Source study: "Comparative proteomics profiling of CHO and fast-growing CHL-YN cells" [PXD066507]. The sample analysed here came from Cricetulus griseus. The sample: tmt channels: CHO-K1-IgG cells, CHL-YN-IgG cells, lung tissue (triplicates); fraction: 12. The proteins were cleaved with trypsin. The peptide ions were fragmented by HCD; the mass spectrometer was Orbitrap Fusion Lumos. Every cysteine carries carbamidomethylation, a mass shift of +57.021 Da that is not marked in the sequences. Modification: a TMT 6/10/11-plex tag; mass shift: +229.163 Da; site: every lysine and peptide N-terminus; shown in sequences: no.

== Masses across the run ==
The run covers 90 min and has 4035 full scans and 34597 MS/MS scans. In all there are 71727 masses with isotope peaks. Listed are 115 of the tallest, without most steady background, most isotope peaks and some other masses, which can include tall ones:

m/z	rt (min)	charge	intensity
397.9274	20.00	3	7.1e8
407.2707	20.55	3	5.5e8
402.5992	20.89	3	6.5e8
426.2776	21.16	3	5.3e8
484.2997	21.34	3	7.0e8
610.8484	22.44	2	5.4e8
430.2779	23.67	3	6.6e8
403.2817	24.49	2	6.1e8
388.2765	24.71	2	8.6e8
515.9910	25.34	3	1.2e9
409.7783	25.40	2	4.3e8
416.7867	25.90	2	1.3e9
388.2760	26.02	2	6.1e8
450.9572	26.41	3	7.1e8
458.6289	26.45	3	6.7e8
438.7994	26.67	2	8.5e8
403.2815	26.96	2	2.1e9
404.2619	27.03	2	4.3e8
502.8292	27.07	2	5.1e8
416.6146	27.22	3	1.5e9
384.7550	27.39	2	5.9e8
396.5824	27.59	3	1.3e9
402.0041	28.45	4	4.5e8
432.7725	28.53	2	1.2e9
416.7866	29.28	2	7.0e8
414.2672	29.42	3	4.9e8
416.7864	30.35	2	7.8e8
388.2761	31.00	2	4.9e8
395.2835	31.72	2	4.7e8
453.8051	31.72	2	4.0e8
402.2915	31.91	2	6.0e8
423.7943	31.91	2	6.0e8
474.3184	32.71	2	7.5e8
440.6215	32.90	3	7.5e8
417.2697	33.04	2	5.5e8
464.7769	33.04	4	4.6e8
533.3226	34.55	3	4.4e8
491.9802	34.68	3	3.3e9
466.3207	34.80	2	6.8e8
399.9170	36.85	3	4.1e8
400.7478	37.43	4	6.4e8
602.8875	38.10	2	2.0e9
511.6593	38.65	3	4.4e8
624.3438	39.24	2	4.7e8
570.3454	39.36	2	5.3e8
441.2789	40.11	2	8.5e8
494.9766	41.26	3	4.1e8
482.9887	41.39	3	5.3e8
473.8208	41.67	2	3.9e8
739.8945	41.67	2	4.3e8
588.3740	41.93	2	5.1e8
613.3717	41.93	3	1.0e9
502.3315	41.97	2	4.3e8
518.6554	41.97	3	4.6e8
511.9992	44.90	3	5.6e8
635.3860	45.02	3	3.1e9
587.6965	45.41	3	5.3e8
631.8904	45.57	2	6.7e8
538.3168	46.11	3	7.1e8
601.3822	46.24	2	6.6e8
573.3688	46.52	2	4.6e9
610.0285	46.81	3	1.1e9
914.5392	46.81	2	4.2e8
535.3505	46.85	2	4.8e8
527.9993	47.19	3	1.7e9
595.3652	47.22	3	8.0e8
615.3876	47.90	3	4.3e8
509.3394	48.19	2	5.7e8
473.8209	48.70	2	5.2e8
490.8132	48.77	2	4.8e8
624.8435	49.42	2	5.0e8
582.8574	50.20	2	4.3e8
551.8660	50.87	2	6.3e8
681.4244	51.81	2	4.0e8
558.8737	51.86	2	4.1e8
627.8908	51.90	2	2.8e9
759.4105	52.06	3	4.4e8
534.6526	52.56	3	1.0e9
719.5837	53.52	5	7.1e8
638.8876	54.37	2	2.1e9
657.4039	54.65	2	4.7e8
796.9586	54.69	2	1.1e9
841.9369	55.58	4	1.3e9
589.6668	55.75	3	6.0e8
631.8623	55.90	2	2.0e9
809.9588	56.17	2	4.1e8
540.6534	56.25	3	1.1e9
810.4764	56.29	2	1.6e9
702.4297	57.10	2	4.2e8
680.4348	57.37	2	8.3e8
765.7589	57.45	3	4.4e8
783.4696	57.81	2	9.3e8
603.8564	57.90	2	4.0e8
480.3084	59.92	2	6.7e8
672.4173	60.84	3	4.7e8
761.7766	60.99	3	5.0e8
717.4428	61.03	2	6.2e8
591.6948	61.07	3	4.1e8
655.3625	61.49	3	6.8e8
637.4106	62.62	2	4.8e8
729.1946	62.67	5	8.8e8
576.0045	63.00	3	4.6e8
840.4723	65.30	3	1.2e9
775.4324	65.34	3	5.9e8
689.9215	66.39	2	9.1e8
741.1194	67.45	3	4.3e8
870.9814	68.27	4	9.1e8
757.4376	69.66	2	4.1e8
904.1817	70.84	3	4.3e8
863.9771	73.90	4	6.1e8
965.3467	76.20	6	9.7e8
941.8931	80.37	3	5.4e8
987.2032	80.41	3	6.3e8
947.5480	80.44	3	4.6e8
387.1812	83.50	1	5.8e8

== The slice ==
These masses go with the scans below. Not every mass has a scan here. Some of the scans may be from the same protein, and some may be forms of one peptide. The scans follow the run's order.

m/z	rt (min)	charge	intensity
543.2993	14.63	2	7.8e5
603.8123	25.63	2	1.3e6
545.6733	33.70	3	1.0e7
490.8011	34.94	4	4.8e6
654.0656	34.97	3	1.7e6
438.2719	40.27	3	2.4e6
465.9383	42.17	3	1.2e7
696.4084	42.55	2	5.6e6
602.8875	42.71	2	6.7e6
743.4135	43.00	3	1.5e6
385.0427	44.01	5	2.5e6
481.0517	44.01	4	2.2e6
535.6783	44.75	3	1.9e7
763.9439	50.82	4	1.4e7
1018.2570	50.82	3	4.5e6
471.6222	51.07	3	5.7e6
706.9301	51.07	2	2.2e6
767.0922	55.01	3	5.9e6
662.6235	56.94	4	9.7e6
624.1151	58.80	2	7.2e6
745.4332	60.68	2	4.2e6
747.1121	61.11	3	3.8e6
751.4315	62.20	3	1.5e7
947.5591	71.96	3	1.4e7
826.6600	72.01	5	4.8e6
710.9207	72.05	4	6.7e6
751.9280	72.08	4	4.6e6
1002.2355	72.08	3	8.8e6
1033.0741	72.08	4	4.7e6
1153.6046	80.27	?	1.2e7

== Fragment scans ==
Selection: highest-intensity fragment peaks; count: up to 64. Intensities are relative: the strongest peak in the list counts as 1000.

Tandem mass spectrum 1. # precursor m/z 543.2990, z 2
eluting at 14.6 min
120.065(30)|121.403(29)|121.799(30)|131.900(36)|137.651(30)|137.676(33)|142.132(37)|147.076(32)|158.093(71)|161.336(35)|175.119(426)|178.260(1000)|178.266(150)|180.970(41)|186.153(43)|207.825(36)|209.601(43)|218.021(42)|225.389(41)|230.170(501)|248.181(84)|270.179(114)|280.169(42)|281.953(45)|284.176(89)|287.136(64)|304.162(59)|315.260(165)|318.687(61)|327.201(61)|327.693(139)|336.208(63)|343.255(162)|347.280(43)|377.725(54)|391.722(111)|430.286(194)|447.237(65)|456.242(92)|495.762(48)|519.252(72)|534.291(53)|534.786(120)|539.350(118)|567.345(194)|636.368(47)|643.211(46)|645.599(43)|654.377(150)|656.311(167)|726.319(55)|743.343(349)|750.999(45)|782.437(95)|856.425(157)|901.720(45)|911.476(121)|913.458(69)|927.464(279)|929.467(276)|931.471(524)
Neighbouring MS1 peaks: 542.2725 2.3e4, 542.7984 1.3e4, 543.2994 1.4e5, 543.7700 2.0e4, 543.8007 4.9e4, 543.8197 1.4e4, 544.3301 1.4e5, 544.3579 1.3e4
Candidates, best first:
1. LSHSQER (99%)
Assignments: y1-NH3 = 158.09, y1 = 175.12, cleaved tag = 230.17, y2-NH3 = 287.14, y2 = 304.16, a1 = 315.26, b4-H2O 2+ = 318.69, b4 2+ = 327.69, b1 = 343.26, b5 2+ = 391.72, b2 = 430.29, b6-H2O 2+ = 447.24, b6 2+ = 456.24, y4 = 519.25, precursor-H2O 2+ = 534.29, precursor-NH3 2+ = 534.79, a3 = 539.35, b3 = 567.35, b4-H2O = 636.37, b4 = 654.38, y5 = 656.31, y6-NH3 = 726.32, y6 = 743.34, b5 = 782.44, b6 = 911.48

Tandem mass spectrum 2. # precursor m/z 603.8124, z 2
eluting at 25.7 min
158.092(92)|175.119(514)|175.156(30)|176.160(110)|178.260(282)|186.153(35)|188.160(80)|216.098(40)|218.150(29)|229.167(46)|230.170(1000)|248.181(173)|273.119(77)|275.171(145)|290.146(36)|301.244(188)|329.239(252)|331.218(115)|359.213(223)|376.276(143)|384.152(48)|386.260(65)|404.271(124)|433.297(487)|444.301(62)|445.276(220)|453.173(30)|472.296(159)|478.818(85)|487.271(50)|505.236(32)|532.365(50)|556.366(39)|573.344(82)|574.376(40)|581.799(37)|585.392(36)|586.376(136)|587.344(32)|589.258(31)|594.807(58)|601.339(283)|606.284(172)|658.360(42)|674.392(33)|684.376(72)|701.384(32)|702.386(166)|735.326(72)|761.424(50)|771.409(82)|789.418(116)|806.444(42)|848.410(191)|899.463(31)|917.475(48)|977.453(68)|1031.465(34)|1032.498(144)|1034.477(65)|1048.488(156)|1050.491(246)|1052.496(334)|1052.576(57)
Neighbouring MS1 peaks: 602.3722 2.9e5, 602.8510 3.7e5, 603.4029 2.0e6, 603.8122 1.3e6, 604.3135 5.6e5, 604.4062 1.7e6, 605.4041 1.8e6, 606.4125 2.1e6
Candidates, best first:
1. ELETSQDR (99%)
Assignments: y1-NH3 = 158.09, y1 = 175.12, cleaved tag = 230.17, y2-NH3 = 273.12, y2 = 290.15, a1 = 331.22, b1 = 359.21, a2 = 444.30, b2 = 472.30, y4 = 505.24, a3 = 573.34, y5-NH3 = 589.26, precursor-H2O 2+ = 594.81, b3 = 601.34, y5 = 606.28, a4 = 674.39, b4-H2O = 684.38, b4 = 702.39, y6 = 735.33, a5 = 761.42, b5-H2O = 771.41, b5 = 789.42, y7 = 848.41, b6-H2O = 899.46, b6 = 917.48, b7 = 1032.50

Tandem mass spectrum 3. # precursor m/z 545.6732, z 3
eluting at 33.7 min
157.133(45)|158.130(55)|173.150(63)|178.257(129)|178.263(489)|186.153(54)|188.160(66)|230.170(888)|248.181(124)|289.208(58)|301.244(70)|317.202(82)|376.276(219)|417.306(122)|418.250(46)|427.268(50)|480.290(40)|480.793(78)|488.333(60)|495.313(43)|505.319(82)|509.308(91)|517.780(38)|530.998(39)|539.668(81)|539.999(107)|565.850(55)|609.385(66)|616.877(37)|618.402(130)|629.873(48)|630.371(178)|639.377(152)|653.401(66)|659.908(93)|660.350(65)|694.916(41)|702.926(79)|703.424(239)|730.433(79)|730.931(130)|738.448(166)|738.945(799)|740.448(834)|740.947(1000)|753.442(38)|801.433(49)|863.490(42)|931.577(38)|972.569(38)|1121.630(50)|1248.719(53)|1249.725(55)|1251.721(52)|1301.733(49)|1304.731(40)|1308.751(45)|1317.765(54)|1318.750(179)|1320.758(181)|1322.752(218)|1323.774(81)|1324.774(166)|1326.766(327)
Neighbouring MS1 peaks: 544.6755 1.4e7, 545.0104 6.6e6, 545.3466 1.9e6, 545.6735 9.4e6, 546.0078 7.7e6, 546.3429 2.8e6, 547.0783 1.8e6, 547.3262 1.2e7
Candidates, best first:
1. STQNKLEK (99%)
Assignments: cleaved tag = 230.17, a1 = 289.21, b1 = 317.20, y1 = 376.28, b2 = 418.25, y4 2+ = 488.33, y2 = 505.32, b5 2+ = 509.31, precursor-H2O 3+ = 539.67, precursor-NH3 3+ = 540.00, b6 2+ = 565.85, y6 2+ = 609.39, y3 = 618.40, b7 2+ = 630.37, y7 2+ = 659.91, b4 = 660.35

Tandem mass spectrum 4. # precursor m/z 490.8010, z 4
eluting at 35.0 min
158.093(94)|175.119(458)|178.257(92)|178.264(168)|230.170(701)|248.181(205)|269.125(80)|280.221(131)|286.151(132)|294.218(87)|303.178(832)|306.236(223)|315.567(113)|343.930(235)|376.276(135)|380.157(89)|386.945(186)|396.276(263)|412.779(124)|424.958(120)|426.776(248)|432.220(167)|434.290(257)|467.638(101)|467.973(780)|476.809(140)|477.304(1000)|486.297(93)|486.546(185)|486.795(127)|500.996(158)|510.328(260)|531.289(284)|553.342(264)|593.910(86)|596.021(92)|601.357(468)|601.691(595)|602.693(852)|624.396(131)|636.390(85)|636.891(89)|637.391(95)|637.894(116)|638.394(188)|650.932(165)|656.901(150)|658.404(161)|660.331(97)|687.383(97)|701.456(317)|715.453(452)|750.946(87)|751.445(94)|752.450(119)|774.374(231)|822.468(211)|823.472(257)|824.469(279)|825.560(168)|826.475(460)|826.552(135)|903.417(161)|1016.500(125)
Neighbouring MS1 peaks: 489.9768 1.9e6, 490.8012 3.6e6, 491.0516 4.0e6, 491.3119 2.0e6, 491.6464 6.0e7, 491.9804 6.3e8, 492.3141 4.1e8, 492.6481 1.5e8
Candidates, best first:
1. KKLENEVEQR (99%)
Assignments: y1-NH3 = 158.09, y1 = 175.12, cleaved tag = 230.17, y2-NH3 = 286.15, b1 2+ = 294.22, y2 = 303.18, b2 3+ = 315.57, b4 3+ = 396.28, y3 = 432.22, b5 3+ = 434.29, b6 3+ = 477.30, precursor-H2O 4+ = 486.30, precursor-NH3 4+ = 486.55, precursor-NH3 4+ 13C = 486.80, b7 3+ = 510.33, y4 = 531.29, b8 3+ = 553.34, b4 2+ = 593.91, b5 2+ = 650.93, y5 = 660.33, y9 2+ = 687.38, b6 2+ = 715.45, y6 = 774.37, y7 = 903.42, y8 = 1016.50

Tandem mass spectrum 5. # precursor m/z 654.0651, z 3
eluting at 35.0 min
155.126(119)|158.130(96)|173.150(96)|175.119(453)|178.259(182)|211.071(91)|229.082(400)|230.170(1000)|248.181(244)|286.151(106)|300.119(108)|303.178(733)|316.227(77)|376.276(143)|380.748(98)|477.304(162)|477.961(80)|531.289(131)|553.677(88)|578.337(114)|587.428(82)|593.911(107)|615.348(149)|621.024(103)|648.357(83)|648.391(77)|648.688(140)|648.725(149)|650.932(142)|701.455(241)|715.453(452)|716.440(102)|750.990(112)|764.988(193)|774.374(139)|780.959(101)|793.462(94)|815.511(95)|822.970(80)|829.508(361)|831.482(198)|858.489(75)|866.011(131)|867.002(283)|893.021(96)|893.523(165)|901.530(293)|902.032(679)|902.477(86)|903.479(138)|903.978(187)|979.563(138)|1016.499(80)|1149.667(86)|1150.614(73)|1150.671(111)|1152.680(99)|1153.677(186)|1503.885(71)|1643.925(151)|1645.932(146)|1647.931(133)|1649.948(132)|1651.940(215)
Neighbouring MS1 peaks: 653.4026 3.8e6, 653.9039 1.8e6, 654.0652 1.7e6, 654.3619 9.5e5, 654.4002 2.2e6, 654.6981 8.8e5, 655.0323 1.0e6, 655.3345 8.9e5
The same neutral mass as scan 4, in a different charge state and at about the same time. Recurring here: scan 4's b4 2+, b5 2+, b6 2+, y1, y2, y4, y6 and y8.
Candidates, best first:
1. KKLENEVEQR (99%)
Assignments: y1 = 175.12, cleaved tag = 230.17, y2-NH3 = 286.15, y2 = 303.18, y4 = 531.29, b1 = 587.43, b4 2+ = 593.91, precursor-NH3 3+ = 648.39, precursor-NH3 3+ 13C = 648.73, b5 2+ = 650.93, b6 2+ = 715.45, b7 2+ = 764.99, y6 = 774.37, b8 2+ = 829.51, y8 = 1016.50

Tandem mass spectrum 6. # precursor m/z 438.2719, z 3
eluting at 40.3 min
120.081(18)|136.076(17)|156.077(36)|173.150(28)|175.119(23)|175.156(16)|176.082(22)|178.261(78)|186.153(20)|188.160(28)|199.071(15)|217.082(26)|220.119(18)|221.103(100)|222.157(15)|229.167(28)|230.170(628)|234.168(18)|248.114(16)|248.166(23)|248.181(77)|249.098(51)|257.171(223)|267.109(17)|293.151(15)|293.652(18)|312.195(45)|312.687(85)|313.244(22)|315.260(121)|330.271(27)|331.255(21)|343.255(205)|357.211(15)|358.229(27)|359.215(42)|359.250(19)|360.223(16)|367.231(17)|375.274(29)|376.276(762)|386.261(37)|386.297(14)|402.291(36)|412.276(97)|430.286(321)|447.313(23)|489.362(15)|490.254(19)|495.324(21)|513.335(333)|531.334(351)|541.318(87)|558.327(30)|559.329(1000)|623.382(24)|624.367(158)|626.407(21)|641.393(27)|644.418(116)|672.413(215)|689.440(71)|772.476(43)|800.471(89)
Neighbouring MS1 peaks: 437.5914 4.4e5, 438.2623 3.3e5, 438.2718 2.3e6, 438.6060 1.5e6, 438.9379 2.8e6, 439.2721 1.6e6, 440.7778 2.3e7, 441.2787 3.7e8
Candidates, best first:
1. ISELQHK (95%)
Assignments: internal SE-H2O = 199.07, internal SE = 217.08, cleaved tag = 230.17, y2 2+ = 257.17, y3-NH3 2+ = 312.69, a1 = 315.26, b1 = 343.26, y1-NH3 = 359.25, y1 = 376.28, a2 = 402.29, b2-H2O = 412.28, b2 = 430.29, y2-H2O = 495.32, y2 = 513.34, a3 = 531.33, b3-H2O = 541.32, b3 = 559.33, y3-H2O = 623.38, y3-NH3 = 624.37, y3 = 641.39, a4 = 644.42, b4 = 672.41, a5 = 772.48, b5 = 800.47

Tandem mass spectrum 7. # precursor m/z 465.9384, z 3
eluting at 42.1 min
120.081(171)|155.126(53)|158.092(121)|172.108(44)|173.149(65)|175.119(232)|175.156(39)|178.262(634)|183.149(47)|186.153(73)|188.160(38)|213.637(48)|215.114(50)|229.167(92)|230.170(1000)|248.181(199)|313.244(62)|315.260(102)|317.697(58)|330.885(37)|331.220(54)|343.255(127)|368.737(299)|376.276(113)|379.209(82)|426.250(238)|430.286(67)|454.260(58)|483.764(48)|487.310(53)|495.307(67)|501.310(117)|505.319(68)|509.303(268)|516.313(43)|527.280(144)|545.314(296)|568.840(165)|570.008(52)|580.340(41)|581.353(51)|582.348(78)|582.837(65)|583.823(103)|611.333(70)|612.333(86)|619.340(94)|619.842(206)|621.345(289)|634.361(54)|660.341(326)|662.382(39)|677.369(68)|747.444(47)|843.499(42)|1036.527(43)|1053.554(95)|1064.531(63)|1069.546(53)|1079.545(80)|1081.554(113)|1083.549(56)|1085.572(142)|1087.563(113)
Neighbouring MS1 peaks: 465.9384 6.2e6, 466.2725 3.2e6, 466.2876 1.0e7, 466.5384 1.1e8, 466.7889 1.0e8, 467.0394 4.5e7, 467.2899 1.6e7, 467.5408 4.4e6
Candidates, best first:
1. ISDDKFGR (99%)
Assignments: imm(F) = 120.08, y1-NH3 = 158.09, y1 = 175.12, y2-NH3 = 215.11, cleaved tag = 230.17, a1 = 315.26, b1 = 343.26, y4 2+ = 368.74, y3 = 379.21, y5 2+ = 426.25, b2 = 430.29, y6 2+ = 483.76, b5 2+ = 509.30, y7 2+ = 527.28, b3 = 545.31, b6 2+ = 582.84, b4 = 660.34, y7-NH3 = 1036.53, y7 = 1053.55

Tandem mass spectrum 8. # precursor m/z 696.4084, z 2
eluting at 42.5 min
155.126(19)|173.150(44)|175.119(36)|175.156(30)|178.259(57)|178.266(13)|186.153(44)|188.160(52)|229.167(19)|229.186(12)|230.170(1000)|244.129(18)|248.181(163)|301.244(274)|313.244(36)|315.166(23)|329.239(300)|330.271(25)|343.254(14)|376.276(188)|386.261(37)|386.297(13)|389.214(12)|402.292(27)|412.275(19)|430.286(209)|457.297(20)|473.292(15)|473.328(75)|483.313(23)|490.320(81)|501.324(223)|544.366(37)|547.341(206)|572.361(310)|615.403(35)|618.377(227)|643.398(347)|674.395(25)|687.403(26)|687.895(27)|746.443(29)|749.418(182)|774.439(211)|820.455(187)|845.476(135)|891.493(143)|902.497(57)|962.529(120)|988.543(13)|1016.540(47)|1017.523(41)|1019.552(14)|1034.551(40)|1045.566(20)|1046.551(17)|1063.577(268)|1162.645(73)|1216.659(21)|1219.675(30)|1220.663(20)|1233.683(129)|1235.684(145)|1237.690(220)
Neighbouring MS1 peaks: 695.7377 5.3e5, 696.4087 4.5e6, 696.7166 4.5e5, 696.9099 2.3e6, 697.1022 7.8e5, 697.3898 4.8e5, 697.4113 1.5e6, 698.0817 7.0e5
Candidates, best first:
1. VTAAAMAGNK (99%)
Assignments: cleaved tag = 230.17, internal TAA = 244.13, a1 = 301.24, internal TAAA = 315.17, b1 = 329.24, y1 = 376.28, a2 = 402.29, b2-H2O = 412.28, b2 = 430.29, y2-NH3 = 473.29, a3 = 473.33, b3-H2O = 483.31, y2 = 490.32, b3 = 501.32, a4 = 544.37, y3 = 547.34, b4 = 572.36, a5 = 615.40, y4 = 618.38, b5 = 643.40, precursor-H2O 2+ = 687.40, precursor-NH3 2+ = 687.90, a6 = 746.44, y5 = 749.42, b6 = 774.44, y6 = 820.46, b7 = 845.48, y7 = 891.49, b8 = 902.50, y8 = 962.53, a9 = 988.54, b9 = 1016.54, y9-H2O = 1045.57, y9-NH3 = 1046.55, y9 = 1063.58

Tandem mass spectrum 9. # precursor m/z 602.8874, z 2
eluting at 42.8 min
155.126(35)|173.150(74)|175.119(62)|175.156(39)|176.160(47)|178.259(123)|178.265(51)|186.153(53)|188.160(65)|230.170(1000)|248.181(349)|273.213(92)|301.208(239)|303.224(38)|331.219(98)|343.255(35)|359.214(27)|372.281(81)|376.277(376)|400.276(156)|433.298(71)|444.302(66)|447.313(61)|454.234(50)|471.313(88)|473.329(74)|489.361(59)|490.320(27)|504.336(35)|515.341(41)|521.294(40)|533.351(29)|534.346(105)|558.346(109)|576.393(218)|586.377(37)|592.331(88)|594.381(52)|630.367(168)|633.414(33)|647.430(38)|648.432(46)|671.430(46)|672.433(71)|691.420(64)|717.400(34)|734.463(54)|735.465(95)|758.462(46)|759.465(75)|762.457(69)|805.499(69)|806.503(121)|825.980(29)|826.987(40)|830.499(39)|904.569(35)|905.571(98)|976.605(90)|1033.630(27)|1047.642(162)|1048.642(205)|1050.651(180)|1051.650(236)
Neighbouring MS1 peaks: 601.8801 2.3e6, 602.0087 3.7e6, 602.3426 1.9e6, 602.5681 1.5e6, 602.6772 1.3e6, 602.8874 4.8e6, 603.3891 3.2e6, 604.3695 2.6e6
Candidates, best first:
1. AVASLSAK (99%)
Assignments: cleaved tag = 230.17, a1 = 273.21, b1 = 301.21, a2 = 372.28, y1 = 376.28, b2 = 400.28, y2 = 447.31, b3 = 471.31, y3 = 534.35, b4 = 558.35, y4 = 647.43, b5 = 671.43, y5 = 734.46, b6 = 758.46, y6 = 805.50, y7 = 904.57

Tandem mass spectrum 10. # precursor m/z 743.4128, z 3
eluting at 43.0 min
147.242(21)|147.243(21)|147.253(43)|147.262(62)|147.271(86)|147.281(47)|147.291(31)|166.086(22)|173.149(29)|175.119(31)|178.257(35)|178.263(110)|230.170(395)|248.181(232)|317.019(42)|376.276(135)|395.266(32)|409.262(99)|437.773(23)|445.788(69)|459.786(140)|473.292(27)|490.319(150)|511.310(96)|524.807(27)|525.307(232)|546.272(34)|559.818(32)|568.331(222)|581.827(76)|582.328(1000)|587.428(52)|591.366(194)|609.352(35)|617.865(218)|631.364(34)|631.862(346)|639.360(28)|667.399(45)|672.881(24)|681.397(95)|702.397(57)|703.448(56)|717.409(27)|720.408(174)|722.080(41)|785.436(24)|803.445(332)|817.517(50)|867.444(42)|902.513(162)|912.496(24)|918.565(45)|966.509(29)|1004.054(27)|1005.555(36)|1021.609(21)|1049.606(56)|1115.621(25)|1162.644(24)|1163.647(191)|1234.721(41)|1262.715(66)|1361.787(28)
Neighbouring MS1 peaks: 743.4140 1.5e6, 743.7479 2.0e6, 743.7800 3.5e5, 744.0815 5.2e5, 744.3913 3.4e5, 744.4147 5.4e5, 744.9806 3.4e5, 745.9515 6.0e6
Candidates, best first:
1. KTETMNVVM[Oxidation]ETNK (99%)
Assignments: cleaved tag = 230.17, y1 = 376.28, b3 2+ = 409.26, b4 2+ = 459.79, y2-NH3 = 473.29, y2 = 490.32, b5 2+ = 525.31, b6 2+ = 582.33, b1 = 587.43, y3 = 591.37, b7 2+ = 631.86, b8-NH3 2+ = 672.88, b8 2+ = 681.40, y4-H2O = 702.40, y4 = 720.41, precursor-CH4SO 3+ = 722.08, y5-CH4SO = 803.45, b3 = 817.52, y5 = 867.44, y6-CH4SO = 902.51, b4 = 918.57, y6 = 966.51, a5 = 1021.61, b5 = 1049.61, y8-CH4SO = 1115.62, b6 = 1163.65, a7 = 1234.72, b7 = 1262.72, b8 = 1361.79

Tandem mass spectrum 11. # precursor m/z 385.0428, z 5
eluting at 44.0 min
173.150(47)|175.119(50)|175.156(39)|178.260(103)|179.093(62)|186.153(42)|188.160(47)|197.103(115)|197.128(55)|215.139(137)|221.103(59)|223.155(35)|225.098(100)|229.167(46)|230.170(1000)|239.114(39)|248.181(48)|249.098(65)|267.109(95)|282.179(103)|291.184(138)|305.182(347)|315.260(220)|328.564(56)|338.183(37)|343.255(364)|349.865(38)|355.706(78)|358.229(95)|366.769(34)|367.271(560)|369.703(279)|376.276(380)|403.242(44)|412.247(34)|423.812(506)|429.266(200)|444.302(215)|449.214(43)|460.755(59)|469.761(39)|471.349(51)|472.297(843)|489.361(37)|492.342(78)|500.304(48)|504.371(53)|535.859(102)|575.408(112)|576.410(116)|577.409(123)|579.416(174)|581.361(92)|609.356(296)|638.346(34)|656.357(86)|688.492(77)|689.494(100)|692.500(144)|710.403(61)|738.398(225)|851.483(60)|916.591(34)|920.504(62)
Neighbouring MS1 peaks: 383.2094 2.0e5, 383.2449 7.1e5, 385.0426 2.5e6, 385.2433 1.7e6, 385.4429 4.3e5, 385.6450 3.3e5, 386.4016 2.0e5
Candidates, best first:
1. LEHEISHLKK (99%)
Assignments: internal SH-CO = 197.10, internal SH = 225.10, cleaved tag = 230.17, internal EH-CO = 239.11, internal EH-H2O = 249.10, internal EH = 267.11, b3 2+ = 305.18, a1 = 315.26, y4 3+ = 328.56, internal ISH = 338.18, b1 = 343.26, y2 2+ = 367.27, b4 2+ = 369.70, y1 = 376.28, y3 2+ = 423.81, a2 = 444.30, b6-H2O 2+ = 460.76, b6 2+ = 469.76, internal LK = 471.35, b2 = 472.30, y4 2+ = 492.34, y5 2+ = 535.86, a3 = 581.36, b3 = 609.36, a4 = 710.40, b4 = 738.40, b5 = 851.48, b6-H2O = 920.50

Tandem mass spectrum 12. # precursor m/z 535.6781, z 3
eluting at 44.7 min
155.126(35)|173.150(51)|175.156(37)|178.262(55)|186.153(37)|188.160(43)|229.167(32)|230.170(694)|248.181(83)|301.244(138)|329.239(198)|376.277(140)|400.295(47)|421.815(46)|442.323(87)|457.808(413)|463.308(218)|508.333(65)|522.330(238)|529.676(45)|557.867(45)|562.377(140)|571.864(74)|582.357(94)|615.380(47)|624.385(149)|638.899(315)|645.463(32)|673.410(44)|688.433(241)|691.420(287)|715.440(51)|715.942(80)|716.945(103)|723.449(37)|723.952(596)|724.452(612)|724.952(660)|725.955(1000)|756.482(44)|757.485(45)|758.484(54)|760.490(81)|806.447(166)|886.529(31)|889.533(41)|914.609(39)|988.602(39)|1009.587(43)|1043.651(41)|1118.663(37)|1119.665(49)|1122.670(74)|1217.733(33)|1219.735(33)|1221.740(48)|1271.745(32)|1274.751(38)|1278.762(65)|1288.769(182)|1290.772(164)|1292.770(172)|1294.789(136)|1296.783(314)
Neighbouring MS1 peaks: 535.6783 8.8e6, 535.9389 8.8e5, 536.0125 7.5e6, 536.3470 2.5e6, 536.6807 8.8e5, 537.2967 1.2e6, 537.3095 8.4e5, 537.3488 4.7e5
Candidates, best first:
1. VLKDEVSK (99%)
Assignments: cleaved tag = 230.17, a1 = 301.24, b1 = 329.24, y1 = 376.28, b3 2+ = 400.30, b2 = 442.32, b4 2+ = 457.81, y2 = 463.31, b5 2+ = 522.33, precursor-H2O 3+ = 529.68, y3 = 562.38, b6 2+ = 571.86, y6 2+ = 582.36, b7 2+ = 615.38, y7 2+ = 638.90, y4-H2O = 673.41, y4 = 691.42, y5 = 806.45, b4 = 914.61, b5 = 1043.65

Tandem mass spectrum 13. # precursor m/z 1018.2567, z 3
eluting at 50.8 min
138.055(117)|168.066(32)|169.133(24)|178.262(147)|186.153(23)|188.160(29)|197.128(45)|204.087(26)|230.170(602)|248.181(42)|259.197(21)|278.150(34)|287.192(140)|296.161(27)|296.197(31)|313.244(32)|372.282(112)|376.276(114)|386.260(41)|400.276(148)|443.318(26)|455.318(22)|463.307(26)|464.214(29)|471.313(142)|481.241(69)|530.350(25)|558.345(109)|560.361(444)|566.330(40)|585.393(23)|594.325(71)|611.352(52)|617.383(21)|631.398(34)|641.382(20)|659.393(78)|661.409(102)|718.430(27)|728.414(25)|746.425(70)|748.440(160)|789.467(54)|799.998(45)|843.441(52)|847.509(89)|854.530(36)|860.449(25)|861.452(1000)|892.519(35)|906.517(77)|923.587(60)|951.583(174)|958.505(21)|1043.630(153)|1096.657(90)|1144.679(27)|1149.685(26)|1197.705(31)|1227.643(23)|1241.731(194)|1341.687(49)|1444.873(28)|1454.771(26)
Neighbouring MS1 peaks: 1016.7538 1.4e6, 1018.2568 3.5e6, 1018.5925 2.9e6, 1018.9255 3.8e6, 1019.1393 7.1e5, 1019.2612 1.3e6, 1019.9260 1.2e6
Candidates, best first:
1. GIASTSDPPTANIKPTPVVSTPSK (99%)
Assignments: internal PV-CO = 169.13, internal PV = 197.13, cleaved tag = 230.17, a1 = 259.20, internal PPT-H2O = 278.15, b1 = 287.19, internal PPT = 296.16, internal PVV = 296.20, a2 = 372.28, y1 = 376.28, b2 = 400.28, a3 = 443.32, internal KP = 455.32, y2 = 463.31, b3 = 471.31, internal PPTAN = 481.24, a4 = 530.35, b4 = 558.35, y3 = 560.36, internal NIK = 585.39, internal PPTANI = 594.33, a5 = 631.40, b5-H2O = 641.38, b5 = 659.39, y4 = 661.41, a6 = 718.43, b6-H2O = 728.41, b6 = 746.43, y5 = 748.44, y11 2+ = 800.00, b7-H2O = 843.44, y6 = 847.51, internal PTANIK = 854.53, b7 = 861.45, b14 2+ = 906.52, b8 = 958.51, y8 = 1043.63, y17 2+ = 1096.66, y9 = 1144.68, b11 = 1227.64, y10 = 1241.73, b12 = 1341.69, b13 = 1454.77

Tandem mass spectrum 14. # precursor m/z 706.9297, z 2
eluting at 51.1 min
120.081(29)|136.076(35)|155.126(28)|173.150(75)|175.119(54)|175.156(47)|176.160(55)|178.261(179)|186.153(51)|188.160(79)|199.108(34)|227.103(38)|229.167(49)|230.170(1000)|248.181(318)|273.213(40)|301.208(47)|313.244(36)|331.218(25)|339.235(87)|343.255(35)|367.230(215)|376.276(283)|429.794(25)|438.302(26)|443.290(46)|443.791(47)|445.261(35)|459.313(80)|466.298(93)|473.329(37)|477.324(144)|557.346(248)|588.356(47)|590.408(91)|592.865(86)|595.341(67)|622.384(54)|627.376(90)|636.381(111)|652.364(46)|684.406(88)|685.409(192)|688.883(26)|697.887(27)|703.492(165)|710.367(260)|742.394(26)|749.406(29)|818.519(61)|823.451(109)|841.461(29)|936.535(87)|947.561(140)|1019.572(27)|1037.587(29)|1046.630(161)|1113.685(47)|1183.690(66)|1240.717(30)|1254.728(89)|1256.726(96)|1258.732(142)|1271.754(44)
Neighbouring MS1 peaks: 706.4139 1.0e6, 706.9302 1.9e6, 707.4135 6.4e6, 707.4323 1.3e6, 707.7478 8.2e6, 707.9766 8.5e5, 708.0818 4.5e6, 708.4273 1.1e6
Candidates, best first:
1. HVEDLLTK (99%)
Assignments: cleaved tag = 230.17, a1 = 339.24, b1 = 367.23, y1 = 376.28, a2 = 438.30, y2-H2O = 459.31, b2 = 466.30, y2 = 477.32, y3 = 590.41, b3 = 595.34, y4 = 703.49, b4 = 710.37, y5 = 818.52, b5 = 823.45, b6 = 936.54, y6 = 947.56, b7-H2O = 1019.57, b7 = 1037.59, y7 = 1046.63

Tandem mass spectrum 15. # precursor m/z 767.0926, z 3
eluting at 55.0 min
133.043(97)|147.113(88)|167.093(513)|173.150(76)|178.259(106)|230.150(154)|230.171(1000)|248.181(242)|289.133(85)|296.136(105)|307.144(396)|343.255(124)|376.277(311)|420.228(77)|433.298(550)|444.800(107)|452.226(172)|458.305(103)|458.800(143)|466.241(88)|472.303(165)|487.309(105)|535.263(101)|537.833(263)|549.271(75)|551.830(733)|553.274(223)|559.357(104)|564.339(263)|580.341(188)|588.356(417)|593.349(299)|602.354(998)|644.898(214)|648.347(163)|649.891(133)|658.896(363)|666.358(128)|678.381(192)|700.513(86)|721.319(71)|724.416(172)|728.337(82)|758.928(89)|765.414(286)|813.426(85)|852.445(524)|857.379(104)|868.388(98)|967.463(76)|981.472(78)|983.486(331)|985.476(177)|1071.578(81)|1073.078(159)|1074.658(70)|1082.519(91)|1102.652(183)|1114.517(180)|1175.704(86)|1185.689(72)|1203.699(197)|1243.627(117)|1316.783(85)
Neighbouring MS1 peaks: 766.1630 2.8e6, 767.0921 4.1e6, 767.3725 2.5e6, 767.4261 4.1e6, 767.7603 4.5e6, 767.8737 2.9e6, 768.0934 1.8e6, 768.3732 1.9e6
Candidates, best first:
1. LKSEGETIMSSNMGK (99%)
Assignments: cleaved tag = 230.17, b1 = 343.26, y1 = 376.28, y2 = 433.30, b4 2+ = 458.80, b5 2+ = 487.31, b6 2+ = 551.83, y3 = 564.34, b7-H2O 2+ = 593.35, b7 2+ = 602.35, b8-H2O 2+ = 649.89, b8 2+ = 658.90, y4 = 678.38, b2 = 700.51, b9 2+ = 724.42, b10-H2O 2+ = 758.93, y5 = 765.41, y6 = 852.45, y7 = 983.49, a6 = 1074.66, b6 = 1102.65, a7 = 1175.70, b7-H2O = 1185.69, b7 = 1203.70, b8 = 1316.78

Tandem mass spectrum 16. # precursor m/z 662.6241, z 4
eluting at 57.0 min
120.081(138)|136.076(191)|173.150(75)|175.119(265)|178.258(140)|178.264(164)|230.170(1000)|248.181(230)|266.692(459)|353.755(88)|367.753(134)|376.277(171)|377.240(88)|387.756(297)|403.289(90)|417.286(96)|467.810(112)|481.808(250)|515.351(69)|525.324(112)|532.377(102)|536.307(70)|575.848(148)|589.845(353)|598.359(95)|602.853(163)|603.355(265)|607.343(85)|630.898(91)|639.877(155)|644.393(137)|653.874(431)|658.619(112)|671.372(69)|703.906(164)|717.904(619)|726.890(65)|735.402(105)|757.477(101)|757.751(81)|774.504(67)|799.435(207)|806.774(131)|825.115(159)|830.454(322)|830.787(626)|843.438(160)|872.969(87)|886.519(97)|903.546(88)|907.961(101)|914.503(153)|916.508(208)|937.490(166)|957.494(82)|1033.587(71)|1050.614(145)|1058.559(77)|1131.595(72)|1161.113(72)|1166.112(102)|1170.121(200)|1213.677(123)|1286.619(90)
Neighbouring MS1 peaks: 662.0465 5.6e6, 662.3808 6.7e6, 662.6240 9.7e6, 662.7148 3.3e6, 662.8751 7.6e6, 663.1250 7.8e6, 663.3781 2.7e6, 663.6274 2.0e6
Candidates, best first:
1. FKVESEQQYFEIEKR (99%)
Assignments: imm(F) = 120.08, imm(Y) = 136.08, y1 = 175.12, cleaved tag = 230.17, y2 2+ = 266.69, b2 2+ = 367.75, b1 = 377.24, y4 2+ = 387.76, b3 2+ = 417.29, b4 2+ = 481.81, y2-NH3 = 515.35, b5 2+ = 525.32, y2 = 532.38, b6 2+ = 589.85, y7 2+ = 607.34, y3-NH3 = 644.39, b7 2+ = 653.87, y8 2+ = 671.37, b8 2+ = 717.90, y9-NH3 2+ = 726.89, y9 2+ = 735.40, y4-NH3 = 757.48, y14 3+ = 757.75, y4 = 774.50, b9 2+ = 799.44, y11 2+ = 843.44, b10 2+ = 872.97, y5-NH3 = 886.52, y5 = 903.55, y12 2+ = 907.96, b11 2+ = 937.49, y13 2+ = 957.49, y6-NH3 = 1033.59, y6 = 1050.61, b13 2+ = 1058.56, y7 = 1213.68

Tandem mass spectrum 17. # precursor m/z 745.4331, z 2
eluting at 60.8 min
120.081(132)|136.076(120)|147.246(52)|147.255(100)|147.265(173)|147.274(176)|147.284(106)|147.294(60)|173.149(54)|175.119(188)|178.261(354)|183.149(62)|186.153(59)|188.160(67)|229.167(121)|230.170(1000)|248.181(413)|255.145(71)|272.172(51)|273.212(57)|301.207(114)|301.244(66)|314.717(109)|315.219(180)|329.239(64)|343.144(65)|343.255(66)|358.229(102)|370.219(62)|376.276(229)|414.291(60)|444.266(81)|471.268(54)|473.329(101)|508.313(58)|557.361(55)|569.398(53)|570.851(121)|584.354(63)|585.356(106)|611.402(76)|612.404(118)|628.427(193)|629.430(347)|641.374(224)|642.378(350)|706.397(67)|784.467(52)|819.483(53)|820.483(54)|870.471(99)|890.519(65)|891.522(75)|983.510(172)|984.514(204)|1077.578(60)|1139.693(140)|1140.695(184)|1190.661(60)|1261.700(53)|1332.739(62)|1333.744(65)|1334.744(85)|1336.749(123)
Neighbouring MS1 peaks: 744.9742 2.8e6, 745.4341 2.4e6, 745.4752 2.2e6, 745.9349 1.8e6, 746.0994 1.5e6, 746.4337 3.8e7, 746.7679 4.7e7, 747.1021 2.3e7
Candidates, best first:
1. AIYELAISQPR (90%)
Assignments: imm(Y) = 136.08, y1 = 175.12, cleaved tag = 230.17, y2-NH3 = 255.15, y2 = 272.17, a1 = 273.21, b1 = 301.21, b2 = 414.29, b4 = 706.40, y7 = 784.47, b5 = 819.48, b5 13C = 820.48, b6 = 890.52

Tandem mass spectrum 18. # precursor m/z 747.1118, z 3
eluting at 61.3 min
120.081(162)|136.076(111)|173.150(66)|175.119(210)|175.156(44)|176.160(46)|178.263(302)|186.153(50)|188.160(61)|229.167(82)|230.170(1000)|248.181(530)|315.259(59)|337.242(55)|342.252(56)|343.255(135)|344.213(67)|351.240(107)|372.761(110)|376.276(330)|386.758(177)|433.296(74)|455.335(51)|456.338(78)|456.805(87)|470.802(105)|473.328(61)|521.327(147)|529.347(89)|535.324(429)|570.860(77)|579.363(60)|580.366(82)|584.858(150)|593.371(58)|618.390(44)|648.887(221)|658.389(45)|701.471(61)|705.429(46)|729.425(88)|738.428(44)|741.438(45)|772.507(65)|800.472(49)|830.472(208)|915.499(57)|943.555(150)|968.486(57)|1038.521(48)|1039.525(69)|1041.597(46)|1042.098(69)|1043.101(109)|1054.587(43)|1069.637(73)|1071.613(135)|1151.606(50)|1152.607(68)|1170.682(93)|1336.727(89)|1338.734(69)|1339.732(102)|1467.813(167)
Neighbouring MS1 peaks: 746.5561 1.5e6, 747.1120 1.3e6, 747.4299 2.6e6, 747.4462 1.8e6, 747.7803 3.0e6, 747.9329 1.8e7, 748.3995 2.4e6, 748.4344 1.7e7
Candidates, best first:
1. NKAPAEVQITAEQLLR (99%)
Assignments: y1 = 175.12, cleaved tag = 230.17, b1 = 344.21, b2 2+ = 351.24, b3 2+ = 386.76, b5 2+ = 470.80, y4 = 529.35, b6 2+ = 535.32, b7 2+ = 584.86, b8 2+ = 648.89, y5 = 658.39, b2 = 701.47, b9 2+ = 705.43, y6 = 729.43, precursor-NH3 3+ = 741.44, b3 = 772.51, y7 = 830.47, y8 = 943.56, y9-NH3 = 1054.59, b6 = 1069.64, y9 = 1071.61, y10 = 1170.68, y13 = 1467.81
Likely also present: LLASADDFGK (2+, m/z 747.93): y1 = 376.28, y2 = 433.30, b2 = 456.34, y3 = 580.37, b6 = 800.47, b7 = 915.50, y7 = 968.49, y8 = 1039.53, y9 = 1152.61

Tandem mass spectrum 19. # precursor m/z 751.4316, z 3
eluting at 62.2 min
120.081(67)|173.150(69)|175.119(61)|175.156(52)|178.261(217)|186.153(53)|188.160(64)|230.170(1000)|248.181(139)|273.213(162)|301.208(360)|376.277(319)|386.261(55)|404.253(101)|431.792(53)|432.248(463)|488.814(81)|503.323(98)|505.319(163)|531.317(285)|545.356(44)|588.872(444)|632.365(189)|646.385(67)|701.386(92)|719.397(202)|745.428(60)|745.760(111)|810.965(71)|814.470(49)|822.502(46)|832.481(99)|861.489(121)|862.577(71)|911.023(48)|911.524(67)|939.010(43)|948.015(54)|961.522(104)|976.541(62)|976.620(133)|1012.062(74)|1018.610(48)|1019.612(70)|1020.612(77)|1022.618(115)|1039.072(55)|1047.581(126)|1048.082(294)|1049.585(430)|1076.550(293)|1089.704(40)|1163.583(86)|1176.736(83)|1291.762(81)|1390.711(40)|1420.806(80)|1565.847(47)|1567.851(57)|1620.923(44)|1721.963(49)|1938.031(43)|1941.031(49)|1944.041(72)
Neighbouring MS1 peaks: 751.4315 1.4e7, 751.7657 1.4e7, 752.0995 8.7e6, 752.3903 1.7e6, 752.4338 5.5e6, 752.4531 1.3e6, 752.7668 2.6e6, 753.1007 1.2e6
Candidates, best first:
1. AMVTSLEDSLNKEK (99%)
Assignments: cleaved tag = 230.17, a1 = 273.21, b1 = 301.21, y1 = 376.28, a2 = 404.25, y3 2+ = 431.79, b2 = 432.25, y4 2+ = 488.81, a3 = 503.32, y2 = 505.32, b3 = 531.32, y5 2+ = 545.36, y6 2+ = 588.87, b4 = 632.37, y7 2+ = 646.39, b5-H2O = 701.39, b5 = 719.40, precursor-H2O 3+ = 745.43, precursor-NH3 3+ = 745.76, y10 2+ = 810.97, b6-H2O = 814.47, b6 = 832.48, y11 2+ = 861.49, y3 = 862.58, y12 2+ = 911.02, y12 2+ 13C = 911.52, b13 2+ = 939.01, b7 = 961.52, y13 2+ = 976.54, y4 = 976.62, b8 = 1076.55, y5 = 1089.70, b9 = 1163.58, y6 = 1176.74, y7 = 1291.76, b11 = 1390.71, y8 = 1420.81, y10 = 1620.92, y11 = 1721.96

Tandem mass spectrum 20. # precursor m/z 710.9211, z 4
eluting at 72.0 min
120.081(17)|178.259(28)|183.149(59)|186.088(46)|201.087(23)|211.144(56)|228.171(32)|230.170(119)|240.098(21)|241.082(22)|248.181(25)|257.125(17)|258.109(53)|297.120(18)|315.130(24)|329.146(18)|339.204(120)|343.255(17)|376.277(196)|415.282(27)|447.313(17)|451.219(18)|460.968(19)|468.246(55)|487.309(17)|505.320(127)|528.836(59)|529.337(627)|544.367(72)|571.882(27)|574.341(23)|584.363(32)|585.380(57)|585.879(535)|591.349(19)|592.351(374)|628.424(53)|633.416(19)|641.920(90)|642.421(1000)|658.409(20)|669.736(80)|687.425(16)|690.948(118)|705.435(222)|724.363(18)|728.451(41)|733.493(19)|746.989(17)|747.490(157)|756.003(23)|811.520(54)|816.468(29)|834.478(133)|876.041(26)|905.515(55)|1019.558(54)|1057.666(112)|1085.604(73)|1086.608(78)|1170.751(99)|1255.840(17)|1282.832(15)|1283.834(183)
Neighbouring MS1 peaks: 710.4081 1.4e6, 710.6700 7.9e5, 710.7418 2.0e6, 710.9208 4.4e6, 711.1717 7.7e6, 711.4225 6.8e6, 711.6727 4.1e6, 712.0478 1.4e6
Candidates, best first:
1. KLELDILPLQEANAELSEK (99%)
Assignments: internal LP-CO = 183.15, internal AN = 186.09, internal EA = 201.09, internal LP = 211.14, cleaved tag = 230.17, internal QE-H2O = 240.10, internal ANA = 257.13, internal QE = 258.11, internal EAN-H2O = 297.12, internal EAN = 315.13, internal QEA = 329.15, internal PLQ = 339.20, y1 = 376.28, b3 2+ = 415.28, internal PLQE = 468.25, y2-H2O = 487.31, y2 = 505.32, b5 2+ = 529.34, y3-H2O = 574.34, b6 2+ = 585.88, y3 = 592.35, b7-H2O 2+ = 633.42, b7 2+ = 642.42, y4-H2O = 687.43, b8 2+ = 690.95, y4 = 705.44, b9 2+ = 747.49, b10 2+ = 811.52, y5-H2O = 816.47, y5 = 834.48, b11 2+ = 876.04, y6 = 905.52, y7 = 1019.56, b5 = 1057.67, b6 = 1170.75, a7 = 1255.84, b7 = 1283.83

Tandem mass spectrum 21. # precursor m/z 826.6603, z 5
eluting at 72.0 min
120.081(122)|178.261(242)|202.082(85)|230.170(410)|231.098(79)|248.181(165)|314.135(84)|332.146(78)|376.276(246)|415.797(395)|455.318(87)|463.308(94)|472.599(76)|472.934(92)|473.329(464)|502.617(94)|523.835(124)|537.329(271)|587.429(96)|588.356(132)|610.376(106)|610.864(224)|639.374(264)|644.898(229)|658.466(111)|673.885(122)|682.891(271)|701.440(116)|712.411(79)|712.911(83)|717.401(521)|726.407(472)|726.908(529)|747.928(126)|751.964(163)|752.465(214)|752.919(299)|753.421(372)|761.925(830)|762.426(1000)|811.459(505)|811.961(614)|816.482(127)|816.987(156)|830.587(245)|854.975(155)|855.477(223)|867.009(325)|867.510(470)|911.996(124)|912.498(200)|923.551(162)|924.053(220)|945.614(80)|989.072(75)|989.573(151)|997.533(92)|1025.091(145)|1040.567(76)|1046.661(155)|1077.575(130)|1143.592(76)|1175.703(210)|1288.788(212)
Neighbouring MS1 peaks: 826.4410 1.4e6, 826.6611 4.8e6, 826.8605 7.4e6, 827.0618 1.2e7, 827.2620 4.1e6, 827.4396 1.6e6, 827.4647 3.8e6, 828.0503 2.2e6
Candidates, best first:
1. KAPGFGGFGSSAVSGGSTAAMITETIIETDKPK (99%)
Assignments: imm(F) = 120.08, internal SGG = 202.08, cleaved tag = 230.17, internal TE = 231.10, internal TET-H2O = 314.14, internal TET = 332.15, y1 = 376.28, y3 2+ = 415.80, y2-H2O = 455.32, y2 = 473.33, y5 2+ = 523.84, b7 2+ = 537.33, b1 = 587.43, y6 2+ = 588.36, b8 2+ = 610.86, b9 2+ = 639.37, y7 2+ = 644.90, b2 = 658.47, b10-H2O 2+ = 673.89, b10 2+ = 682.89, y8 2+ = 701.44, b11-H2O 2+ = 717.40, b11 2+ = 726.41, b11 2+ 13C = 726.91, y9 2+ = 751.96, y9 2+ 13C = 752.47, b12-H2O 2+ = 752.92, b12-H2O 2+ 13C = 753.42, b12 2+ = 761.93, b12 2+ 13C = 762.43, b13 2+ = 811.46, b13 2+ 13C = 811.96, y10 2+ = 816.48, y10 2+ 13C = 816.99, y3 = 830.59, b14 2+ = 854.98, b14 2+ 13C = 855.48, y11 2+ = 867.01, y11 2+ 13C = 867.51, b16 2+ = 912.00, b16 2+ 13C = 912.50, y12 2+ = 923.55, y12 2+ 13C = 924.05, y4 = 945.61, y13 2+ = 989.07, y13 2+ 13C = 989.57, b18-NH3 2+ = 997.53, y5 = 1046.66, y6 = 1175.70, y7 = 1288.79

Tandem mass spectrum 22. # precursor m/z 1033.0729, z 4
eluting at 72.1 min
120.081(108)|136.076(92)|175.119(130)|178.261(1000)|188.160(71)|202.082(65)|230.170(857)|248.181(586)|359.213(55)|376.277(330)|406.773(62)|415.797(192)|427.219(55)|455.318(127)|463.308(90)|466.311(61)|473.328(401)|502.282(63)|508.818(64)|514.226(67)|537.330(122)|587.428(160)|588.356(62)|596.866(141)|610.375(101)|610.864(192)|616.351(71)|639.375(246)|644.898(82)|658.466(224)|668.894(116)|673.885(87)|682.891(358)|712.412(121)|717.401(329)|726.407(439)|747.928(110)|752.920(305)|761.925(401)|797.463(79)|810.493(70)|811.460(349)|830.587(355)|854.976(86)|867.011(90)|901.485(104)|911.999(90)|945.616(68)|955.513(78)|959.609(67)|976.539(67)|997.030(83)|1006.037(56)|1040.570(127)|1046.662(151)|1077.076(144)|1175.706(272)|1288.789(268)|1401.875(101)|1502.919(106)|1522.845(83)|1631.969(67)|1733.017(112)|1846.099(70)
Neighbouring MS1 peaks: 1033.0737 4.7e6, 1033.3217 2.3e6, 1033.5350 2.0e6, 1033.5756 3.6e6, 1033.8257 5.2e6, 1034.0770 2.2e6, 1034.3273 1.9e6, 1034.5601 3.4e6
Same neutral mass as scan 21, in a different charge state and at about the same time. Recurring here: that scan's y3 2+, y4, y5, y6, y6 2+, y7, y7 2+ and y11 2+.
Candidates, best first:
1. KAPGFGGFGSSAVSGGSTAAMITETIIETDKPK (99%)
Assignments: imm(F) = 120.08, internal SGG = 202.08, cleaved tag = 230.17, y1 = 376.28, b4 2+ = 406.77, y3 2+ = 415.80, y2-H2O = 455.32, y2 = 473.33, b6 2+ = 508.82, b7 2+ = 537.33, b1 = 587.43, y6 2+ = 588.36, b8 2+ = 610.86, b9 2+ = 639.38, y7 2+ = 644.90, b2 = 658.47, b10-H2O 2+ = 673.89, b10 2+ = 682.89, b11-H2O 2+ = 717.40, b11 2+ = 726.41, b12-H2O 2+ = 752.92, b12 2+ = 761.93, b13 2+ = 811.46, y3 = 830.59, b14 2+ = 854.98, y11 2+ = 867.01, b16 2+ = 912.00, y4 = 945.62, b17 2+ = 955.51, b5 = 959.61, b18-H2O 2+ = 997.03, b18 2+ = 1006.04, y5 = 1046.66, b20 2+ = 1077.08, y6 = 1175.71, y7 = 1288.79, y8 = 1401.88, y9 = 1502.92, b12 = 1522.85, y10 = 1631.97, y11 = 1733.02, y12 = 1846.10

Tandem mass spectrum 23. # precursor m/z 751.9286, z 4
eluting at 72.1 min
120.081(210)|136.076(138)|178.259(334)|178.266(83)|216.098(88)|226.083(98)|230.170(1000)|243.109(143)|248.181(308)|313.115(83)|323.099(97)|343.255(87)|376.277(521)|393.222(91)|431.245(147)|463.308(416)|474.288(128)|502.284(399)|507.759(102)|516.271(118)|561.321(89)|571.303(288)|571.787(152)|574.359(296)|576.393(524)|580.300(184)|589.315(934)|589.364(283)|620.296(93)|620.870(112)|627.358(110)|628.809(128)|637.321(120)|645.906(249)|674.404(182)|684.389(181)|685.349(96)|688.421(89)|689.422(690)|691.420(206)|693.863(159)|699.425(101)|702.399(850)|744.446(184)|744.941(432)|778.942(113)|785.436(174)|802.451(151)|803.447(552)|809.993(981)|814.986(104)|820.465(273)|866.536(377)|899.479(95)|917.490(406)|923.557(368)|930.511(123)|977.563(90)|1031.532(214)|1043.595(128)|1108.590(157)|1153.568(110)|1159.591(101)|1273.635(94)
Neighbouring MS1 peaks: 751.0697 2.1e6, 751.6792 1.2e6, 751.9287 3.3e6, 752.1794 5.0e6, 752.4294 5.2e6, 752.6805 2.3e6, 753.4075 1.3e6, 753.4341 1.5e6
Candidates, best first:
1. SNASLTNNQNLIQSLKEDLSK (99%)
Assignments: internal TN = 216.10, cleaved tag = 230.17, internal NQ = 243.11, y1 = 376.28, b2 = 431.25, y2 = 463.31, a3 = 474.29, b3 = 502.28, a4 = 561.32, b4-H2O = 571.30, y3 = 576.39, b4 = 589.32, y6 2+ = 589.36, y7 2+ = 645.91, a5 = 674.40, b5-H2O = 684.39, y8 2+ = 689.42, y4 = 691.42, b5 = 702.40, y9-H2O 2+ = 744.45, y9-NH3 2+ = 744.94, b6-H2O = 785.44, y5-H2O = 802.45, b6 = 803.45, y10 2+ = 809.99, y5 = 820.47, y11 2+ = 866.54, b7-H2O = 899.48, b7 = 917.49, y12 2+ = 923.56, b8 = 1031.53, b9 = 1159.59, b10 = 1273.64

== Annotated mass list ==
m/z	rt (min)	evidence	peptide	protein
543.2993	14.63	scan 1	LSHSQER	Tpr
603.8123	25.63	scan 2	ELETSQDR	Tpr
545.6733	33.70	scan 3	STQNKLEK	Tpr
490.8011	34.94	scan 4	KKLENEVEQR	Tpr
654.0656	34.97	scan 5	KKLENEVEQR	Tpr
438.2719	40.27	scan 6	ISELQHK	Tpr
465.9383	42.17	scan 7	ISDDKFGR	Arcn1
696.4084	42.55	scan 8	VTAAAMAGNK	Tpr
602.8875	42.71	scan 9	AVASLSAK	Tpr
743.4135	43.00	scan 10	KTETMNVVM[Oxidation]ETNK	Tpr
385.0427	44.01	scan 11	LEHEISHLKK	Tpr
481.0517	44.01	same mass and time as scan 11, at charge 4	LEHEISHLKK	Tpr
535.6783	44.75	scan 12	VLKDEVSK	Tpr
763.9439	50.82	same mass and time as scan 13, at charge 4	GIASTSDPPTANIKPTPVVSTPSK	Tpr
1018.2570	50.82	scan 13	GIASTSDPPTANIKPTPVVSTPSK	Tpr
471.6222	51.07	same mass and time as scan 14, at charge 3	HVEDLLTK	Tpr
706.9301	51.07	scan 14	HVEDLLTK	Tpr
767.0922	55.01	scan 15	LKSEGETIMSSNMGK	Arcn1
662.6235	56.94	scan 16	FKVESEQQYFEIEKR	Tpr
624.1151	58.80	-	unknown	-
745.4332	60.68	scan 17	AIYELAISQPR	Crnkl1
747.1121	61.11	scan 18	NKAPAEVQITAEQLLR	Crnkl1
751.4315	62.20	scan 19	AMVTSLEDSLNKEK	Tpr
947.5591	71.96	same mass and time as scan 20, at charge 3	KLELDILPLQEANAELSEK	Tpr
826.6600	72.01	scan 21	KAPGFGGFGSSAVSGGSTAAMITETIIETDKPK	Arcn1
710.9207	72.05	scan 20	KLELDILPLQEANAELSEK	Tpr
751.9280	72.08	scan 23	SNASLTNNQNLIQSLKEDLSK	Tpr
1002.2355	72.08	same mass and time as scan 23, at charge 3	SNASLTNNQNLIQSLKEDLSK	Tpr
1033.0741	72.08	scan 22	KAPGFGGFGSSAVSGGSTAAMITETIIETDKPK	Arcn1
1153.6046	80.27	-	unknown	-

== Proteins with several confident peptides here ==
- Scans 1, 2, 3, 4, 5, 6, 8, 9, 10, 11, 12, 13, 14, 16, 19, 20 and 23: 16 peptides of Nucleoprotein TPR (Tpr, A0A8C2MUJ2). These scans cover residues 90-97, 116-137, 168-175, 323-330, 520-527, 646-652, 914-932, 1037-1050, 1207-1214, 1335-1347, 1369-1387, 1455-1475 and 1727-1760 of its 2431 residues.
- Scans 7, 15, 21 and 22: 3 peptides of Coatomer subunit delta (Arcn1, G3I5S7). These scans cover residues 179-211, 242-256 and 305-312 of its 511 residues.
- Scans 17 and 18: 2 peptides of Crooked neck-like protein 1 (Crnkl1, G3GVV2). These scans cover residues 20-35 and 500-510 of its 690 residues.